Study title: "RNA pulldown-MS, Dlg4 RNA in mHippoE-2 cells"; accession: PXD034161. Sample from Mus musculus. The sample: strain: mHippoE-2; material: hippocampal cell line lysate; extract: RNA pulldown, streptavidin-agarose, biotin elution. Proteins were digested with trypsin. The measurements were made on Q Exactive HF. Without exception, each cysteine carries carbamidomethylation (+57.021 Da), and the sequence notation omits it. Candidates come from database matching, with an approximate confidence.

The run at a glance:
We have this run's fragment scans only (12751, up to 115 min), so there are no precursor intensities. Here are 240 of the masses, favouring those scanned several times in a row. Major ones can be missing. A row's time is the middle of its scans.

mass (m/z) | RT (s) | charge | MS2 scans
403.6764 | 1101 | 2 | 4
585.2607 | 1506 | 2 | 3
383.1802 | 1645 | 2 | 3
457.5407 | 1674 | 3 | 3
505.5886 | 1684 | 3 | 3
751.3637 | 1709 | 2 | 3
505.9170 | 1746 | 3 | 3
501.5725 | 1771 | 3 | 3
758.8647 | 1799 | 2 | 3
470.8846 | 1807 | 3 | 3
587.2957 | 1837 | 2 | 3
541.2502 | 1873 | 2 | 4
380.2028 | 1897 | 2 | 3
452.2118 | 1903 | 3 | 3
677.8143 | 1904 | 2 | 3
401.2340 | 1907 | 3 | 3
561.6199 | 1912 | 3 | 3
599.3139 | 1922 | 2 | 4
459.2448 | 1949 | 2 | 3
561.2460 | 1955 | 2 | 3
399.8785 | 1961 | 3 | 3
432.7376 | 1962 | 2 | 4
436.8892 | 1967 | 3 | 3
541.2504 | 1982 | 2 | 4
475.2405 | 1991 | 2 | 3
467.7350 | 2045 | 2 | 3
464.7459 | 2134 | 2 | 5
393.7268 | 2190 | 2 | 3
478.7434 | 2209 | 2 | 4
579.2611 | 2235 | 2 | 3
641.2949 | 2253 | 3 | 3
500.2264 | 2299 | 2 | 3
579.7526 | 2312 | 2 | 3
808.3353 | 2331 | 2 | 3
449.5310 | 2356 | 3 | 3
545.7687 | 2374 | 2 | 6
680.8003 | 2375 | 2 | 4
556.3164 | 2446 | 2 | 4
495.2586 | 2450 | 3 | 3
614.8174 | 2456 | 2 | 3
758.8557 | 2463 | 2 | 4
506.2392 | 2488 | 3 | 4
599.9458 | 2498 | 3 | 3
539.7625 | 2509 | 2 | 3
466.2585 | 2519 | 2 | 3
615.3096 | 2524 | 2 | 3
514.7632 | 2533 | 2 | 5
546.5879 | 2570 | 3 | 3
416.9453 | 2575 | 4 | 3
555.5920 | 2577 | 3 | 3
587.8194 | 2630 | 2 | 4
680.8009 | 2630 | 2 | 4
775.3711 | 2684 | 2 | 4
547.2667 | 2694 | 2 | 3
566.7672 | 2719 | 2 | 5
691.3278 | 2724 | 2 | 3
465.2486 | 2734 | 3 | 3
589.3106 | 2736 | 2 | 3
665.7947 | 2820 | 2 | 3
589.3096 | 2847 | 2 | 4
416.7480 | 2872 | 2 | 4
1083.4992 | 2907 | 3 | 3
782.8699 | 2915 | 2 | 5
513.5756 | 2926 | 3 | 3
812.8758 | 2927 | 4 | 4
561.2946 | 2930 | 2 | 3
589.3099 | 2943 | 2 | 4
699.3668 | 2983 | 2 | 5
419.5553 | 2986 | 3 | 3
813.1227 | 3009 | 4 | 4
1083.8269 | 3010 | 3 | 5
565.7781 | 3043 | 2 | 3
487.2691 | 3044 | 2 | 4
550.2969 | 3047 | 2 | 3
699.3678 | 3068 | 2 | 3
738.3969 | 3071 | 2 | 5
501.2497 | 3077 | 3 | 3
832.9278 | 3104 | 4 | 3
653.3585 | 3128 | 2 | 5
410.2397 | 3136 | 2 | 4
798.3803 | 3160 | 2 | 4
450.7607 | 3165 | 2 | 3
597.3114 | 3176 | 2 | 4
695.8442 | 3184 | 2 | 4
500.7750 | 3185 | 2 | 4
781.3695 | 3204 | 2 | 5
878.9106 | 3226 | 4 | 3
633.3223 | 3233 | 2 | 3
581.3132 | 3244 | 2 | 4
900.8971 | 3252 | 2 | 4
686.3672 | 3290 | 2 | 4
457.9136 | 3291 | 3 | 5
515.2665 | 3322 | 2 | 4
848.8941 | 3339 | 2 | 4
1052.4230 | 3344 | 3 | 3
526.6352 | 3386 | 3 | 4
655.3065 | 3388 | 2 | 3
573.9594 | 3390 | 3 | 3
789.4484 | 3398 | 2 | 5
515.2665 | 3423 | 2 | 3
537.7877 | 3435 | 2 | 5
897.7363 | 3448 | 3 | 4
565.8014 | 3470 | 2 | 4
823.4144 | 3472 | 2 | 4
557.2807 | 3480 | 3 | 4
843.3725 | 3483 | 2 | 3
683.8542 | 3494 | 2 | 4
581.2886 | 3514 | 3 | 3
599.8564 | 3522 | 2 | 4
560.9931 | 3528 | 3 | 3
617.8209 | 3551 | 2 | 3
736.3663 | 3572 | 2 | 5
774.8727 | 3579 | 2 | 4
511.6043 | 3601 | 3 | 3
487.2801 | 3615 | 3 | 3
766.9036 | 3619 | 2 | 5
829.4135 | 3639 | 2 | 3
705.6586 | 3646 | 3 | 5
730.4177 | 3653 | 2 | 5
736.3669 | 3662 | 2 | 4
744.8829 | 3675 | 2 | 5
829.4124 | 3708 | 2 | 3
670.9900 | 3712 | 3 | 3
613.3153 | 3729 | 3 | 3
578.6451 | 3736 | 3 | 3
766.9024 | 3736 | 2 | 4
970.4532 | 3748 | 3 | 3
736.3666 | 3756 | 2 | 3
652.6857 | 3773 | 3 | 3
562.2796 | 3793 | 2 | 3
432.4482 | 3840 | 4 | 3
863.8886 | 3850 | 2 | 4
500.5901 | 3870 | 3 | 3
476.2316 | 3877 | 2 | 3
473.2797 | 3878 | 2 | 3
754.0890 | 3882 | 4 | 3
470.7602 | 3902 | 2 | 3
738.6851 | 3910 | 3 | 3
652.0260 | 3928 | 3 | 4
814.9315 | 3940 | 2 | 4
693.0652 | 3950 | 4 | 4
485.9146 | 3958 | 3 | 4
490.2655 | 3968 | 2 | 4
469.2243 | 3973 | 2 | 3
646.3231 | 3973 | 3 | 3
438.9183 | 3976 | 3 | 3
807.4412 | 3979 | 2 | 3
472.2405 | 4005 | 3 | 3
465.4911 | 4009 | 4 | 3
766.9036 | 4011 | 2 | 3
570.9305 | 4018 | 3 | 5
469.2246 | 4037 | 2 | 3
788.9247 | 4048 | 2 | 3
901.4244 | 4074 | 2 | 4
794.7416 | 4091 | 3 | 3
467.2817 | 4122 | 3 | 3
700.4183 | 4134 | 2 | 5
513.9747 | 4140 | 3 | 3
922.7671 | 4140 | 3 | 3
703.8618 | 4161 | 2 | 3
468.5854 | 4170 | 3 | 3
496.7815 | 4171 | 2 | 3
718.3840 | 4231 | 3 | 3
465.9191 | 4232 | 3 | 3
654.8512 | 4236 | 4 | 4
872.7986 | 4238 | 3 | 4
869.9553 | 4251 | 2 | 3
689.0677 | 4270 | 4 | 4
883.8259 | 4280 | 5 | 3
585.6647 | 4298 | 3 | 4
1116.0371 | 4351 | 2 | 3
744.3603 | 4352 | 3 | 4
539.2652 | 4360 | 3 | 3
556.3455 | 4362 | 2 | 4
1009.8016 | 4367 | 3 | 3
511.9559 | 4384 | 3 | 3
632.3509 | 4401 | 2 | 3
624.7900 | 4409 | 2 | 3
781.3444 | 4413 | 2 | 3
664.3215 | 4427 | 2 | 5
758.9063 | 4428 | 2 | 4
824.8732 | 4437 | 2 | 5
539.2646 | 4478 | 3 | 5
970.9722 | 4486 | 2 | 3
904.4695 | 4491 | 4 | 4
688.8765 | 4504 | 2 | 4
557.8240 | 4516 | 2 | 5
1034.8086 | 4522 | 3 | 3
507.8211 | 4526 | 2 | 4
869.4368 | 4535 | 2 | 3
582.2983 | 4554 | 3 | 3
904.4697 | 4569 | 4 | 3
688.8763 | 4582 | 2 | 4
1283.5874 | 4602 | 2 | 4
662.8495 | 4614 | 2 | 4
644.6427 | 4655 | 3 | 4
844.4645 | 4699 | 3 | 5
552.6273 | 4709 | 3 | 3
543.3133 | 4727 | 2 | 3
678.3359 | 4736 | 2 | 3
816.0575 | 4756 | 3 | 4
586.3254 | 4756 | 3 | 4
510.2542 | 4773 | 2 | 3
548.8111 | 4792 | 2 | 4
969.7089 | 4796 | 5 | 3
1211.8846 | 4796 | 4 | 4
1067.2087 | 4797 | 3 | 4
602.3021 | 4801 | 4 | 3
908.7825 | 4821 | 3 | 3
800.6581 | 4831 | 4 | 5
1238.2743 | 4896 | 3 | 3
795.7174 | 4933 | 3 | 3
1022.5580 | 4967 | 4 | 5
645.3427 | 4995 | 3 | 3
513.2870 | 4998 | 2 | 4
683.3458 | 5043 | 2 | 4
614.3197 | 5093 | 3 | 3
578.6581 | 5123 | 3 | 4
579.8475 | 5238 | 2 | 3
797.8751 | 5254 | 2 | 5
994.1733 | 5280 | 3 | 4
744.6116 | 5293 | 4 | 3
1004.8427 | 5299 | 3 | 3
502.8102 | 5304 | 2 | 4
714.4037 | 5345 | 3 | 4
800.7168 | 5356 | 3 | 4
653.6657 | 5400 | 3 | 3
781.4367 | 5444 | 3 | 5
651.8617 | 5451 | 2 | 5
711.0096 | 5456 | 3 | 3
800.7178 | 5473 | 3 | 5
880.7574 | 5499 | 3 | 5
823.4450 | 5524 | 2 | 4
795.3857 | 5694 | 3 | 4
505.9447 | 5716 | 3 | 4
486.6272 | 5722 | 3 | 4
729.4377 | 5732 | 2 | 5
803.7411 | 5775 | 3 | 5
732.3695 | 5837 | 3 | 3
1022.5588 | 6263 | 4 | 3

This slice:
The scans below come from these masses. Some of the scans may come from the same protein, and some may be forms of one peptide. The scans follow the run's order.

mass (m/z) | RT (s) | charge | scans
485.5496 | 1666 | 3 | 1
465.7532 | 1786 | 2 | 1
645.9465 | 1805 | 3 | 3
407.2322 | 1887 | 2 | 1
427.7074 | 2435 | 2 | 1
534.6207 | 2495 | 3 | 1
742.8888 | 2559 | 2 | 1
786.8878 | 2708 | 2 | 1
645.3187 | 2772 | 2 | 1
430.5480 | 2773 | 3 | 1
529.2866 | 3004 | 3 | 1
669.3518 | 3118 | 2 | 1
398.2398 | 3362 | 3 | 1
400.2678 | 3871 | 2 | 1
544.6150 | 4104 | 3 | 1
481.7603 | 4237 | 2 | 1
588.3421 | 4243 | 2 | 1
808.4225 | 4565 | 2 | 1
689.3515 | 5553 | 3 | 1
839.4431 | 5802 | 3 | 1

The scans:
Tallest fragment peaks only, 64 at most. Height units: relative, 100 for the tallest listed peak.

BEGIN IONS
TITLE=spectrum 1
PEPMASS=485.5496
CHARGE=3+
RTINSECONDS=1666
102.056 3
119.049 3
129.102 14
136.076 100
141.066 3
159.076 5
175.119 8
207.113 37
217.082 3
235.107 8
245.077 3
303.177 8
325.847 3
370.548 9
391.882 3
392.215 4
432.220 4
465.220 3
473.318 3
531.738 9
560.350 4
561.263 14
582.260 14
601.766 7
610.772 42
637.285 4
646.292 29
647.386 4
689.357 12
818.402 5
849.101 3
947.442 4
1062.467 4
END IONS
Best hit: YAGTDEEKEEQR
Confidence in the match: very high
From: Putative deoxyribonuclease TATDN3 (Tatdn3, Q3U1C6)
Fragment assignments:
  102.056 E immonium
  136.076 Y immonium
  141.066 int GT-H2O
  159.076 int GT
  175.119 y1
  207.113 a2
  217.082 int TD
  235.107 b2
  245.077 int DE
  303.177 y2
  432.220 y3
  465.220 y7-H2O++
  531.738 y8++
  561.263 y4
  582.260 y9++
  601.766 y10-H2O++
  610.772 y10++
  637.285 y11-H2O++
  646.292 y11++
  689.357 y5
  818.402 y6
  947.442 y7
  1062.467 y8

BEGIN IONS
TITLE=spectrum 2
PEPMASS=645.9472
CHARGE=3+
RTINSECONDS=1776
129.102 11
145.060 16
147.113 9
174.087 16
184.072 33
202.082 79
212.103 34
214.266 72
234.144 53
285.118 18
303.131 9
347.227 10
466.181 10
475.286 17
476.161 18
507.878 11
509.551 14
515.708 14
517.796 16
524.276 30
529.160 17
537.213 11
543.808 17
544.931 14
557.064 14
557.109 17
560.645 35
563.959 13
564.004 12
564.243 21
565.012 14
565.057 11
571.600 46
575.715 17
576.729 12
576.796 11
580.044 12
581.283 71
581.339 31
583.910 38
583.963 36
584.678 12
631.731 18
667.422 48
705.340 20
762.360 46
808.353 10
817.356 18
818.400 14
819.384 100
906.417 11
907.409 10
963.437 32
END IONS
Best hit: NSTPNSSGGGGGGSGGN[Deamidated]DQLSK
Confidence in the match: high
From: RNA-binding motif, single-stranded-interacting protein 2 (Rbms2, Q8VC70)
Fragment assignments:
  129.102 y1-H2O
  147.113 y1
  174.087 a2
  184.072 b2-H2O
  202.082 b2
  234.144 y2
  285.118 b3-H2O
  303.131 b3
  347.227 y3
  475.286 y4
  705.340 y6
  762.360 y7
  808.353 y19-H2O++
  817.356 y19++
  819.384 y8
  906.417 y9
  963.437 y10

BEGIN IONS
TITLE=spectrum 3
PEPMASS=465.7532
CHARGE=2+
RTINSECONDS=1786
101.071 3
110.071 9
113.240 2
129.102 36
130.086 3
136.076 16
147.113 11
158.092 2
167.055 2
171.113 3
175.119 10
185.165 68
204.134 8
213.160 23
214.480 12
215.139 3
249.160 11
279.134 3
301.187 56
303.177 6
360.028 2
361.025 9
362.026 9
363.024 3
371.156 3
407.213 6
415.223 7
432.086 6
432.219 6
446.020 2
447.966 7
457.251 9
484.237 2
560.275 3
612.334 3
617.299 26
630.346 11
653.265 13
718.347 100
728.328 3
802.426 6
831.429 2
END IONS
Best hit: VITGQEAGR
Confidence in the match: very high
From: U6 snRNA (guanine-N(2))-methyltransferase THUMPD2 (Thumpd2, Q9CZB3)
Fragment assignments:
  101.071 Q immonium
  158.092 y1-NH3
  175.119 y1
  185.165 a2
  213.160 b2
  215.139 int IT
  303.177 y3
  407.213 y8-H2O++
  432.219 y4
  560.275 y5
  617.299 y6
  718.347 y7
  831.429 y8

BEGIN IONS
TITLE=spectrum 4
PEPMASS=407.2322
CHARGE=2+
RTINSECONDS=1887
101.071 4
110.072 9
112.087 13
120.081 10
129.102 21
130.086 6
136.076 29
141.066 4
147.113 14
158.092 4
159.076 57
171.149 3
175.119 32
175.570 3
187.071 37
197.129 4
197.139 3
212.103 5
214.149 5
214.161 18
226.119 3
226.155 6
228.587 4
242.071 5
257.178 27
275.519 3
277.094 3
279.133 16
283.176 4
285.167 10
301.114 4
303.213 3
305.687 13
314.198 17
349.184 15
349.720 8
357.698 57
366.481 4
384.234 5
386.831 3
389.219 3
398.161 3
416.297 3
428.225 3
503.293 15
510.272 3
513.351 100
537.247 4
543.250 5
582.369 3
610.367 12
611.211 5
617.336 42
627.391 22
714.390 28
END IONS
Best hit: DANPLKR
Confidence in the match: very high
From: U6 snRNA (guanine-N(2))-methyltransferase THUMPD2 (Thumpd2, Q9CZB3)
Fragment assignments:
  112.087 R-NH3 immonium
  158.092 y1-NH3
  159.076 a2
  175.119 y1
  187.071 b2
  212.103 int NP
  257.178 y4++
  301.114 b3
  303.213 y2
  305.687 y5-NH3++
  314.198 y5++
  349.720 y6++
  398.161 b4
  416.297 y3
  513.351 y4
  610.367 y5-NH3
  627.391 y5

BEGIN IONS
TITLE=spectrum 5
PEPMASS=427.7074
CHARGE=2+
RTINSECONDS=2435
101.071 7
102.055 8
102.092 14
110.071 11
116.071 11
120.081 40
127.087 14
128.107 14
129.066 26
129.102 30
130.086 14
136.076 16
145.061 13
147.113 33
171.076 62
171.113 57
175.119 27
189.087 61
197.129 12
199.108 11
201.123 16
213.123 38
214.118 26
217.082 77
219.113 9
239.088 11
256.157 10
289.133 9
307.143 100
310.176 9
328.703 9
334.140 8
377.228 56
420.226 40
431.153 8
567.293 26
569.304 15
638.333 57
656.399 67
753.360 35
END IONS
Best hit: TDAFICK
Confidence in the match: very high
From: U6 snRNA (guanine-N(2))-methyltransferase THUMPD2 (Thumpd2, Q9CZB3)
Fragment assignments:
  120.081 F immonium
  129.102 y1-H2O
  130.086 y1-NH3
  147.113 y1
  189.087 a2
  217.082 b2
  219.113 int AF
  289.133 y2-H2O
  307.143 y2
  334.140 int DAF
  420.226 y3
  567.293 y4
  638.333 y5
  753.360 y6

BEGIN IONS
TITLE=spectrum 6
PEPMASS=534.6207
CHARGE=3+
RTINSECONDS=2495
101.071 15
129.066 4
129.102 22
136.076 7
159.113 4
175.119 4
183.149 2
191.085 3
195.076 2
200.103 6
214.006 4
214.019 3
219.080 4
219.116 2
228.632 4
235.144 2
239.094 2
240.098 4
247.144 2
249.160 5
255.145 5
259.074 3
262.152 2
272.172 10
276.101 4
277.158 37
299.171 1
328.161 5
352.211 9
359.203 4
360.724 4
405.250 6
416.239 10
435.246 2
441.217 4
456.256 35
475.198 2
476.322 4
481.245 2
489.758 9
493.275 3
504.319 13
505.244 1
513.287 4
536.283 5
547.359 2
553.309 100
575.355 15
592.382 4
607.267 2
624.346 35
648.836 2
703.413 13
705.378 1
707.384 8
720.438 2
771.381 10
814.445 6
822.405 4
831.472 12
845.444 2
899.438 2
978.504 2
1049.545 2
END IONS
Best hit: KLYVAQQM[Oxidation]APPSPR
Confidence in the match: very high
From: RNA-binding motif, single-stranded-interacting protein 2 (Rbms2, Q8VC70)
Fragment assignments:
  101.071 Q immonium
  136.076 Y immonium
  175.119 y1
  191.085 int M[Oxidation]A-CO
  200.103 int AQ
  219.080 int M[Oxidation]A
  228.632 y4++
  255.145 y2-NH3
  272.172 y2
  276.101 int QM[Oxidation]
  277.158 y5++
  299.171 int VAQ
  328.161 int AQQ
  352.211 b6++
  359.203 y3
  405.250 b3
  416.239 b7++
  441.217 y8-H2O++
  456.256 y4
  475.198 int AQQM[Oxidation]
  476.322 a4
  481.245 b8-NH3++
  489.758 b8++
  504.319 b4
  505.244 y9-H2O++
  513.287 parent-CH4SO+++
  536.283 y5-NH3
  547.359 a5
  553.309 y5
  575.355 b5
  624.346 y6
  703.413 b6
  707.384 y7-CH4SO
  771.381 y7
  814.445 b7-NH3
  831.472 b7
  899.438 y8
  978.504 b8
  1049.545 b9

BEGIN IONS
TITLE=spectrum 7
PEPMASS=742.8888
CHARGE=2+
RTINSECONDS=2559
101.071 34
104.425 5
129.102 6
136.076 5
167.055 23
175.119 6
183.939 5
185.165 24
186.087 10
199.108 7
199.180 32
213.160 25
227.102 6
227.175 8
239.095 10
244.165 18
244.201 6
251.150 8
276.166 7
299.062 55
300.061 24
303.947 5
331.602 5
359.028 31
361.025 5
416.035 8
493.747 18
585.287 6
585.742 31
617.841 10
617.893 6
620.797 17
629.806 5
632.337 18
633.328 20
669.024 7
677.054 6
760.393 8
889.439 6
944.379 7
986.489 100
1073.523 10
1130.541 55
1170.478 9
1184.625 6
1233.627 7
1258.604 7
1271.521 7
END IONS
Best hit: LLQGSPEQGEAVTR
Confidence in the match: very high
From: U6 snRNA (guanine-N(2))-methyltransferase THUMPD2 (Thumpd2, Q9CZB3)
Fragment assignments:
  101.071 Q immonium
  175.119 y1
  199.180 a2
  227.175 b2
  276.166 y2
  493.747 y9++
  620.797 y12-H2O++
  629.806 y12++
  632.337 y6
  760.393 y7
  889.439 y8
  986.489 y9
  1073.523 y10
  1130.541 y11
  1258.604 y12

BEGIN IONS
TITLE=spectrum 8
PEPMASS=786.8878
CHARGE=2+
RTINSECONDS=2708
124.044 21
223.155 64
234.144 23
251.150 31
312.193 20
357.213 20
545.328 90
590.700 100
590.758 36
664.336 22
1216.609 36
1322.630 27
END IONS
Best hit: HLTDCGGSSIPLTSK
Confidence in the match: low
From: U6 snRNA (guanine-N(2))-methyltransferase THUMPD2 (Thumpd2, Q9CZB3), if the peptide is right
Fragment assignments:
  223.155 a2
  234.144 y2
  251.150 b2
  312.193 int PLT
  545.328 y5
  1322.630 y13

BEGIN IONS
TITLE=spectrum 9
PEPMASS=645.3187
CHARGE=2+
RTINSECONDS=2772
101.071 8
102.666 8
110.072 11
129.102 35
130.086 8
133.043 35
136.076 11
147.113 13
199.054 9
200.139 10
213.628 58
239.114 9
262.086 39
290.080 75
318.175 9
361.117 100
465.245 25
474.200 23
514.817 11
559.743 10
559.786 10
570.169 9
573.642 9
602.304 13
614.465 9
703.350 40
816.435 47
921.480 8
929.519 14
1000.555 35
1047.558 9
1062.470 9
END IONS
Best hit: CEAIITHFNGK
Confidence in the match: very high
From: RNA-binding motif, single-stranded-interacting protein 2 (Rbms2, Q8VC70)
Fragment assignments:
  110.072 H immonium
  129.102 y1-H2O
  130.086 y1-NH3
  133.043 a1
  147.113 y1
  239.114 int TH
  262.086 a2
  290.080 b2
  318.175 y3
  361.117 b3
  465.245 y4
  474.200 b4
  602.304 y5
  703.350 y6
  816.435 y7
  929.519 y8
  1000.555 y9

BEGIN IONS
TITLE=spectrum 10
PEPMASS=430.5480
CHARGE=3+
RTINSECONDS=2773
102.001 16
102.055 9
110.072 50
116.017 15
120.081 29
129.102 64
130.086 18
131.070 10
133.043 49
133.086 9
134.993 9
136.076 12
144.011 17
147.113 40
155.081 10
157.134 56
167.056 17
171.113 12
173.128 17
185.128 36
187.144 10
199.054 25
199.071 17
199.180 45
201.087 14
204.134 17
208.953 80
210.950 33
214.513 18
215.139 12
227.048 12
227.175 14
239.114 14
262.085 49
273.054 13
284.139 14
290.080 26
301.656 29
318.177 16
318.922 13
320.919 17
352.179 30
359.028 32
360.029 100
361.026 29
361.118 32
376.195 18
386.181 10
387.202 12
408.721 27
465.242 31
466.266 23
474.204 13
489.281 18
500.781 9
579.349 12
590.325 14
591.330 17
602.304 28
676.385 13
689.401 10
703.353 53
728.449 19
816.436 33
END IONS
Same neutral mass as scan 9, at another charge and at about the same time. The peaks in common include that scan's b3, b4, y1, y3, y4, y5, y6 and y7.
Best hit: CEAIITHFNGK
Confidence in the match: very high
From: RNA-binding motif, single-stranded-interacting protein 2 (Rbms2, Q8VC70)
Fragment assignments:
  102.055 E immonium
  110.072 H immonium
  120.081 F immonium
  129.102 y1-H2O
  130.086 y1-NH3
  133.043 a1
  147.113 y1
  204.134 y2
  262.085 a2
  290.080 b2
  301.656 y5++
  318.177 y3
  352.179 y6++
  361.118 b3
  386.181 int THF
  408.721 y7++
  465.242 y4
  474.204 b4
  500.781 y9++
  602.304 y5
  703.353 y6
  816.436 y7

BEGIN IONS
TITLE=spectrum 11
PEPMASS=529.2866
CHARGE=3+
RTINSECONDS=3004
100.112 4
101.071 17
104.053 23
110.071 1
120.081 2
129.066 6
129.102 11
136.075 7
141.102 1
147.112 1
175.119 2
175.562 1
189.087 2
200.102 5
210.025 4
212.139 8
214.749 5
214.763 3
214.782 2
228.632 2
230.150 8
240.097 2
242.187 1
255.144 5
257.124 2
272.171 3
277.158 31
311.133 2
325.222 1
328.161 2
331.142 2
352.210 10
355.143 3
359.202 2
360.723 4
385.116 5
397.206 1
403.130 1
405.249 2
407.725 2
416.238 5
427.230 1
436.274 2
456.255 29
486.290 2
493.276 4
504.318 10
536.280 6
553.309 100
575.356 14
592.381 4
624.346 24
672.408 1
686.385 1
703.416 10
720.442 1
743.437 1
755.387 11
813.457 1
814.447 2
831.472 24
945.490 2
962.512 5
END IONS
Against scan 6, this peptide measures about 16.00 Da lighter. The peaks in common include that scan's y1, y2, y3, y4, y4++, y5, y5++ and y6. Shifted by that mass: that scan's b8 to 962.512, y7 to 755.387.
Best hit: KLYVAQQMAPPSPR
Confidence in the match: very high
From: RNA-binding motif, single-stranded-interacting protein 2 (Rbms2, Q8VC70)
Fragment assignments:
  101.071 Q immonium
  104.053 M immonium
  136.075 Y immonium
  175.119 y1
  200.102 int AQ
  228.632 y4++
  242.187 b2
  255.144 y2-NH3
  257.124 int QQ
  272.171 y2
  277.158 y5++
  328.161 int AQQ
  331.142 int QMA
  352.210 b6++
  359.202 y3
  405.249 b3
  407.725 b7-NH3++
  416.238 b7++
  427.230 int VAQQ
  456.255 y4
  504.318 b4
  536.280 y5-NH3
  553.309 y5
  575.356 b5
  624.346 y6
  686.385 b6-NH3
  703.416 b6
  755.387 y7
  813.457 b7-H2O
  814.447 b7-NH3
  831.472 b7
  945.490 b8-NH3
  962.512 b8

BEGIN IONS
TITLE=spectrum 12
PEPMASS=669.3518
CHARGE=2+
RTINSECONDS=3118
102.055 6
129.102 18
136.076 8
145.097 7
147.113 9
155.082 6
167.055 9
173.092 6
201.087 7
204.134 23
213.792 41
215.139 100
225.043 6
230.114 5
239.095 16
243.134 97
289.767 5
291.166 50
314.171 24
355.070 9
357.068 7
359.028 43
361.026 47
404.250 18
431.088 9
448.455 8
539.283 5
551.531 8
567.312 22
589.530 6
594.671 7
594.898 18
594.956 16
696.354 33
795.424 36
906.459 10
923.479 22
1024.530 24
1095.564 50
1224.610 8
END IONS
Best hit: LEATQVEYISGK
Confidence in the match: very high
From: U6 snRNA (guanine-N(2))-methyltransferase THUMPD2 (Thumpd2, Q9CZB3)
Fragment assignments:
  102.055 E immonium
  129.102 y1-H2O
  136.076 Y immonium
  145.097 int AT-CO
  147.113 y1
  155.082 int AT-H2O
  173.092 int AT
  201.087 int EA
  204.134 y2
  215.139 a2
  230.114 int TQ
  243.134 b2
  291.166 y3
  314.171 b3
  404.250 y4
  539.283 y10-H2O++
  567.312 y5
  696.354 y6
  795.424 y7
  906.459 y8-NH3
  923.479 y8
  1024.530 y9
  1095.564 y10
  1224.610 y11

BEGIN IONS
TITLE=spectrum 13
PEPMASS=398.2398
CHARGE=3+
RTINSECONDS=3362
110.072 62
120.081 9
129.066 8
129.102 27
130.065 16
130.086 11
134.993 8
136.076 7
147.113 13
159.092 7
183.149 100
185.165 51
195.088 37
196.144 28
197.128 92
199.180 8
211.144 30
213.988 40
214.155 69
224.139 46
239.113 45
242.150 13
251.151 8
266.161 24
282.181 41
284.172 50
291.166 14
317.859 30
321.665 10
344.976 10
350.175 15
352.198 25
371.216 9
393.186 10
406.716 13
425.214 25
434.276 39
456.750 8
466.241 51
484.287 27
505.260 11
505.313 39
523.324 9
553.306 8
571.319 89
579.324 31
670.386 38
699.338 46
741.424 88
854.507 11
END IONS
Best hit: QLPIAVSSLHK
Confidence in the match: very high
From: U6 snRNA (guanine-N(2))-methyltransferase THUMPD2 (Thumpd2, Q9CZB3)
Fragment assignments:
  110.072 H immonium
  129.102 y1-H2O
  130.086 y1-NH3
  147.113 y1
  183.149 int LP-CO
  211.144 int LP
  214.155 a2
  224.139 b2-H2O
  242.150 b2
  251.151 int LH
  266.161 y2-H2O
  282.181 int PIA
  284.172 y2
  317.859 y9+++
  371.216 y7++
  425.214 int SSLH
  434.276 b4-H2O
  484.287 y4
  505.313 b5-H2O
  523.324 b5
  553.306 y5-H2O
  571.319 y5
  670.386 y6
  741.424 y7
  854.507 y8

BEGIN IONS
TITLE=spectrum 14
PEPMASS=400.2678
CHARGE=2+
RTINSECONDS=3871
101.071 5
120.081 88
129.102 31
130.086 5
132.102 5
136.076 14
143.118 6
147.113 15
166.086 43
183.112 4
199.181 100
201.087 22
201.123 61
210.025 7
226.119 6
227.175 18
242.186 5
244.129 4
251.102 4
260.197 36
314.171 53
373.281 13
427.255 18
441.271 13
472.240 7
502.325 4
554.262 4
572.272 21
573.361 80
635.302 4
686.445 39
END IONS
Best hit: LLAEILK
Confidence in the match: high
From: Leucine-rich PPR motif-containing protein, mitochondrial (Lrpprc, Q6PB66) (or a close relative)
Fragment assignments:
  129.102 y1-H2O
  130.086 y1-NH3
  147.113 y1
  199.181 a2
  201.087 int AE
  227.175 b2
  242.186 y2-H2O
  260.197 y2
  314.171 int LAE
  373.281 y3
  427.255 b4
  502.325 y4
  573.361 y5
  686.445 y6

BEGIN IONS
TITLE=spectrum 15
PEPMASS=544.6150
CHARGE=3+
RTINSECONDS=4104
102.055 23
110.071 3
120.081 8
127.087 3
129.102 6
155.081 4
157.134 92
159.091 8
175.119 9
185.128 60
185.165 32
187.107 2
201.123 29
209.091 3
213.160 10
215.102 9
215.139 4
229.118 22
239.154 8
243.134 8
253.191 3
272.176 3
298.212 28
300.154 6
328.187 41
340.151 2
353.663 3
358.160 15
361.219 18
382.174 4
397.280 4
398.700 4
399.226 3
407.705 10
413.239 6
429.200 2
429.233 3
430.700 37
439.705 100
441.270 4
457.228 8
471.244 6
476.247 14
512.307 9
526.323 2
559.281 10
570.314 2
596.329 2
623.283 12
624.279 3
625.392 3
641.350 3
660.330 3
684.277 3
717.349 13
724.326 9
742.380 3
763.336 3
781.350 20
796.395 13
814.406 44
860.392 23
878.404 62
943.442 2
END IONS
Best hit: AILVDLEPGTM[Oxidation]DSVR
Confidence in the match: very high
From: Tubulin beta-2A chain (Tubb2a, Q7TMM9) (or a close relative)
Fragment assignments:
  102.055 E immonium
  127.087 int PG-CO
  155.081 int PG
  157.134 a2
  175.119 y1
  185.128 b2
  185.165 int LV-CO
  187.107 int SV
  201.123 int DL-CO
  213.160 int LV
  215.102 int VD
  215.139 int LE-CO
  229.118 int DL
  243.134 int LE
  298.212 b3
  328.187 int LVD
  340.151 int DLE-H2O
  353.663 y6-H2O++
  358.160 int DLE
  361.219 y3
  382.174 y7-H2O++
  397.280 b4
  407.705 y8-CH4SO++
  430.700 y8-H2O++
  439.705 y8++
  441.270 int ILVD
  457.228 int VDLE
  476.247 y4
  512.307 b5
  559.281 y5-CH4SO
  623.283 y5
  625.392 b6
  660.330 y6-CH4SO
  717.349 y7-CH4SO
  724.326 y6
  763.336 y7-H2O
  781.350 y7
  814.406 y8-CH4SO
  860.392 y8-H2O
  878.404 y8
  943.442 y9-CH4SO

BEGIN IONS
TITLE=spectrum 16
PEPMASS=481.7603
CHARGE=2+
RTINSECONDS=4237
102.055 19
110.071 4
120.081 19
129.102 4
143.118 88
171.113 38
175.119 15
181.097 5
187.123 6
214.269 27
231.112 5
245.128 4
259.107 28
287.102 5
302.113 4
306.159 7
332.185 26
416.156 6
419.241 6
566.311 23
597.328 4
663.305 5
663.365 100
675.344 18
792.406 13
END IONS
Best hit: GLEPFLMR
Confidence in the match: very high
From: U6 snRNA (guanine-N(2))-methyltransferase THUMPD2 (Thumpd2, Q9CZB3)
Fragment assignments:
  102.055 E immonium
  120.081 F immonium
  143.118 a2
  171.113 b2
  175.119 y1
  245.128 int PF
  306.159 y2
  332.185 y5++
  419.241 y3
  566.311 y4
  663.365 y5
  792.406 y6

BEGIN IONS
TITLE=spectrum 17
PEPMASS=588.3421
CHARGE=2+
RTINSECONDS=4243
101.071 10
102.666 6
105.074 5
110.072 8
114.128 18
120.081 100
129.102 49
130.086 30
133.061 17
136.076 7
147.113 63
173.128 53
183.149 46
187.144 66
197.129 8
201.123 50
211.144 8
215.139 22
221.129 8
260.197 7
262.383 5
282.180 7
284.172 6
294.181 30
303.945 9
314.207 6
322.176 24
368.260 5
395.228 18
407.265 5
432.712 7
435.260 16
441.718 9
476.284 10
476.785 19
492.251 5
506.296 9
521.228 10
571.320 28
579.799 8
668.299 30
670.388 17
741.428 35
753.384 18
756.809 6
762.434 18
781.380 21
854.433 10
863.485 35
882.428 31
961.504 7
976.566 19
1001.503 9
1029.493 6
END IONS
Relative to scan 13, this peptide measures about 17.03 Da lighter. Recurring here: scan 13's y1, y2, y5, y6 and y7. Moved by the same mass: that scan's b5 to 506.296.
Best hit: [Gln->pyro-Glu]-QLPIAVSSLHK
Confidence in the match: very high
From: U6 snRNA (guanine-N(2))-methyltransferase THUMPD2 (Thumpd2, Q9CZB3)
Fragment assignments:
  101.071 Q immonium
  110.072 H immonium
  129.102 y1-H2O
  130.086 y1-NH3
  147.113 y1
  197.129 a2
  282.180 int PIA
  284.172 y2
  294.181 a3
  322.176 b3
  407.265 a4
  435.260 b4
  476.284 y9++
  506.296 b5
  571.320 y5
  670.388 y6
  741.428 y7
Probable second peptide in the scan: RGFCFITFK, 2+, precursor 588.31. Ions: y3 395.228, b4 521.228, b5 668.299, b6 781.380, b7 882.428, b8 1029.493

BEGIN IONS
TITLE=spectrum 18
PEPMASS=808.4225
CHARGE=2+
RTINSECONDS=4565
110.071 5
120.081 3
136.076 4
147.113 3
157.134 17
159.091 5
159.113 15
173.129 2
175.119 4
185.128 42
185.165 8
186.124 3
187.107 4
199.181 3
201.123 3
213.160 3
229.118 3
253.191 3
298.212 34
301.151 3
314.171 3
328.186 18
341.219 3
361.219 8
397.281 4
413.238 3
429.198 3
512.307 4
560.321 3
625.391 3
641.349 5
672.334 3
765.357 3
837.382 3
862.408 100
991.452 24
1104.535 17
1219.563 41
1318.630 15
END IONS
Compared with scan 15, the neutral mass is about 15.99 Da lighter. Recurring here: scan 15's b2, b3, b4, b5, b6, y1 and y3. Shifted by that mass: scan 15's y7 to 765.357, y8 to 862.408.
Best hit: AILVDLEPGTMDSVR
Confidence in the match: very high
From: Tubulin beta-2A chain (Tubb2a, Q7TMM9) (or a close relative)
Fragment assignments:
  157.134 a2
  159.113 int SV-CO
  175.119 y1
  185.128 b2
  185.165 int LV-CO
  187.107 int SV
  201.123 int DL-CO
  213.160 int LV
  229.118 int DL
  298.212 b3
  328.186 int LVD
  361.219 y3
  397.281 b4
  512.307 b5
  625.391 b6
  765.357 y7
  862.408 y8
  991.452 y9
  1104.535 y10
  1219.563 y11
  1318.630 y12

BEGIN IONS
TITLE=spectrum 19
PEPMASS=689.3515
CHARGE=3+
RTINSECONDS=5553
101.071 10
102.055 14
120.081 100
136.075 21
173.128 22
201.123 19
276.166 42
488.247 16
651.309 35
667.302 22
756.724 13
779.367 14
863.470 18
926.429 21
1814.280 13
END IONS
Best hit: SLVDLQEELLFQYPDTR
Confidence in the match: high
From: Protein AATF (Aatf, Q9JKX4)
Fragment assignments:
  101.071 Q immonium
  102.055 E immonium
  120.081 F immonium
  136.075 Y immonium
  173.128 a2
  201.123 b2
  276.166 y2
  488.247 y4
  651.309 y5
  779.367 y6
  926.429 y7

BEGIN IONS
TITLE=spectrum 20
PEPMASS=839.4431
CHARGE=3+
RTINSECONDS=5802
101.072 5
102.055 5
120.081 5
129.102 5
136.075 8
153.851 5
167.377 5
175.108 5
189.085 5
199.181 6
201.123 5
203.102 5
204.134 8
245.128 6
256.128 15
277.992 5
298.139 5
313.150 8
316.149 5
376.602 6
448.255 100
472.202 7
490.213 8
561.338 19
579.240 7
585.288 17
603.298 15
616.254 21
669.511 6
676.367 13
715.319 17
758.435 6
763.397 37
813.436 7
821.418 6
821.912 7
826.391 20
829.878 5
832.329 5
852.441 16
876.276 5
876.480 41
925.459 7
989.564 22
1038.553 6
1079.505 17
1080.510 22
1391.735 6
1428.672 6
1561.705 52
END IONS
Best hit: SSVTDLPLPSQSTDVIISDIPFGK
Confidence in the match: very high
From: U6 snRNA (guanine-N(2))-methyltransferase THUMPD2 (Thumpd2, Q9CZB3)
Fragment assignments:
  101.072 Q immonium
  120.081 F immonium
  129.102 y1-H2O
  189.085 int ST
  201.123 int VT
  204.134 y2
  245.128 int PF
  256.128 b3-H2O
  298.139 int VTD-H2O
  313.150 int PSQ
  316.149 int VTD
  448.255 y4
  472.202 b5-H2O
  490.213 b5
  561.338 y5
  585.288 b6-H2O
  603.298 b6
  616.254 int PSQSTD
  676.367 y6
  763.397 y7
  813.436 b8
  852.441 y16++
  876.480 y8
  989.564 y9
  1391.735 y13
  1428.672 b14

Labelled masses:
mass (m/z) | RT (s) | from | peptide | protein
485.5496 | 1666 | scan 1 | YAGTDEEKEEQR | Tatdn3
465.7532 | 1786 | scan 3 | VITGQEAGR | Thumpd2
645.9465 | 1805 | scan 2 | NSTPNSSGGGGGGSGGN[Deamidated]DQLSK | Rbms2
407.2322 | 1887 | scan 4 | DANPLKR | Thumpd2
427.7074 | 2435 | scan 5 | TDAFICK | Thumpd2
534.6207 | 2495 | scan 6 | KLYVAQQM[Oxidation]APPSPR | Rbms2
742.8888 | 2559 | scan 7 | LLQGSPEQGEAVTR | Thumpd2
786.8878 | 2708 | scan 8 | HLTDCGGSSIPLTSK (uncertain) | Thumpd2, if the peptide is right
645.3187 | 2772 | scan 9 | CEAIITHFNGK | Rbms2
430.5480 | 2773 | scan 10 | CEAIITHFNGK | Rbms2
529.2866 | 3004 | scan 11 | KLYVAQQMAPPSPR | Rbms2
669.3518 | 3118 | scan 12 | LEATQVEYISGK | Thumpd2
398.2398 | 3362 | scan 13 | QLPIAVSSLHK | Thumpd2
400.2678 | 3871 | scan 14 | LLAEILK | Lrpprc (or a close relative)
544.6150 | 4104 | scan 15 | AILVDLEPGTM[Oxidation]DSVR | Tubb2a (or a close relative)
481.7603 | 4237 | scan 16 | GLEPFLMR | Thumpd2
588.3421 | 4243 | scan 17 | [Gln->pyro-Glu]-QLPIAVSSLHK | Thumpd2
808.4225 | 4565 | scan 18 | AILVDLEPGTMDSVR | Tubb2a (or a close relative)
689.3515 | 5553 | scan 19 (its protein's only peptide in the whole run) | SLVDLQEELLFQYPDTR | Aatf (rests on one peptide)
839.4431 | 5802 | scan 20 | SSVTDLPLPSQSTDVIISDIPFGK | Thumpd2

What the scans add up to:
- Scans 2, 6, 9, 10 and 11: 3 peptides of RNA-binding motif, single-stranded-interacting protein 2 (Rbms2, Q8VC70). These scans cover residues 22-57 and 190-200 of its 383 residues.
- Scans 3, 4, 5, 7, 12, 13, 16, 17 and 20: 8 peptides of U6 snRNA (guanine-N(2))-methyltransferase THUMPD2 (Thumpd2, Q9CZB3). These scans cover residues 25-32, 38-49, 77-87, 129-135, 168-181, 220-228, 356-379 and 486-492 of its 528 residues. Scan 8 may belong here too.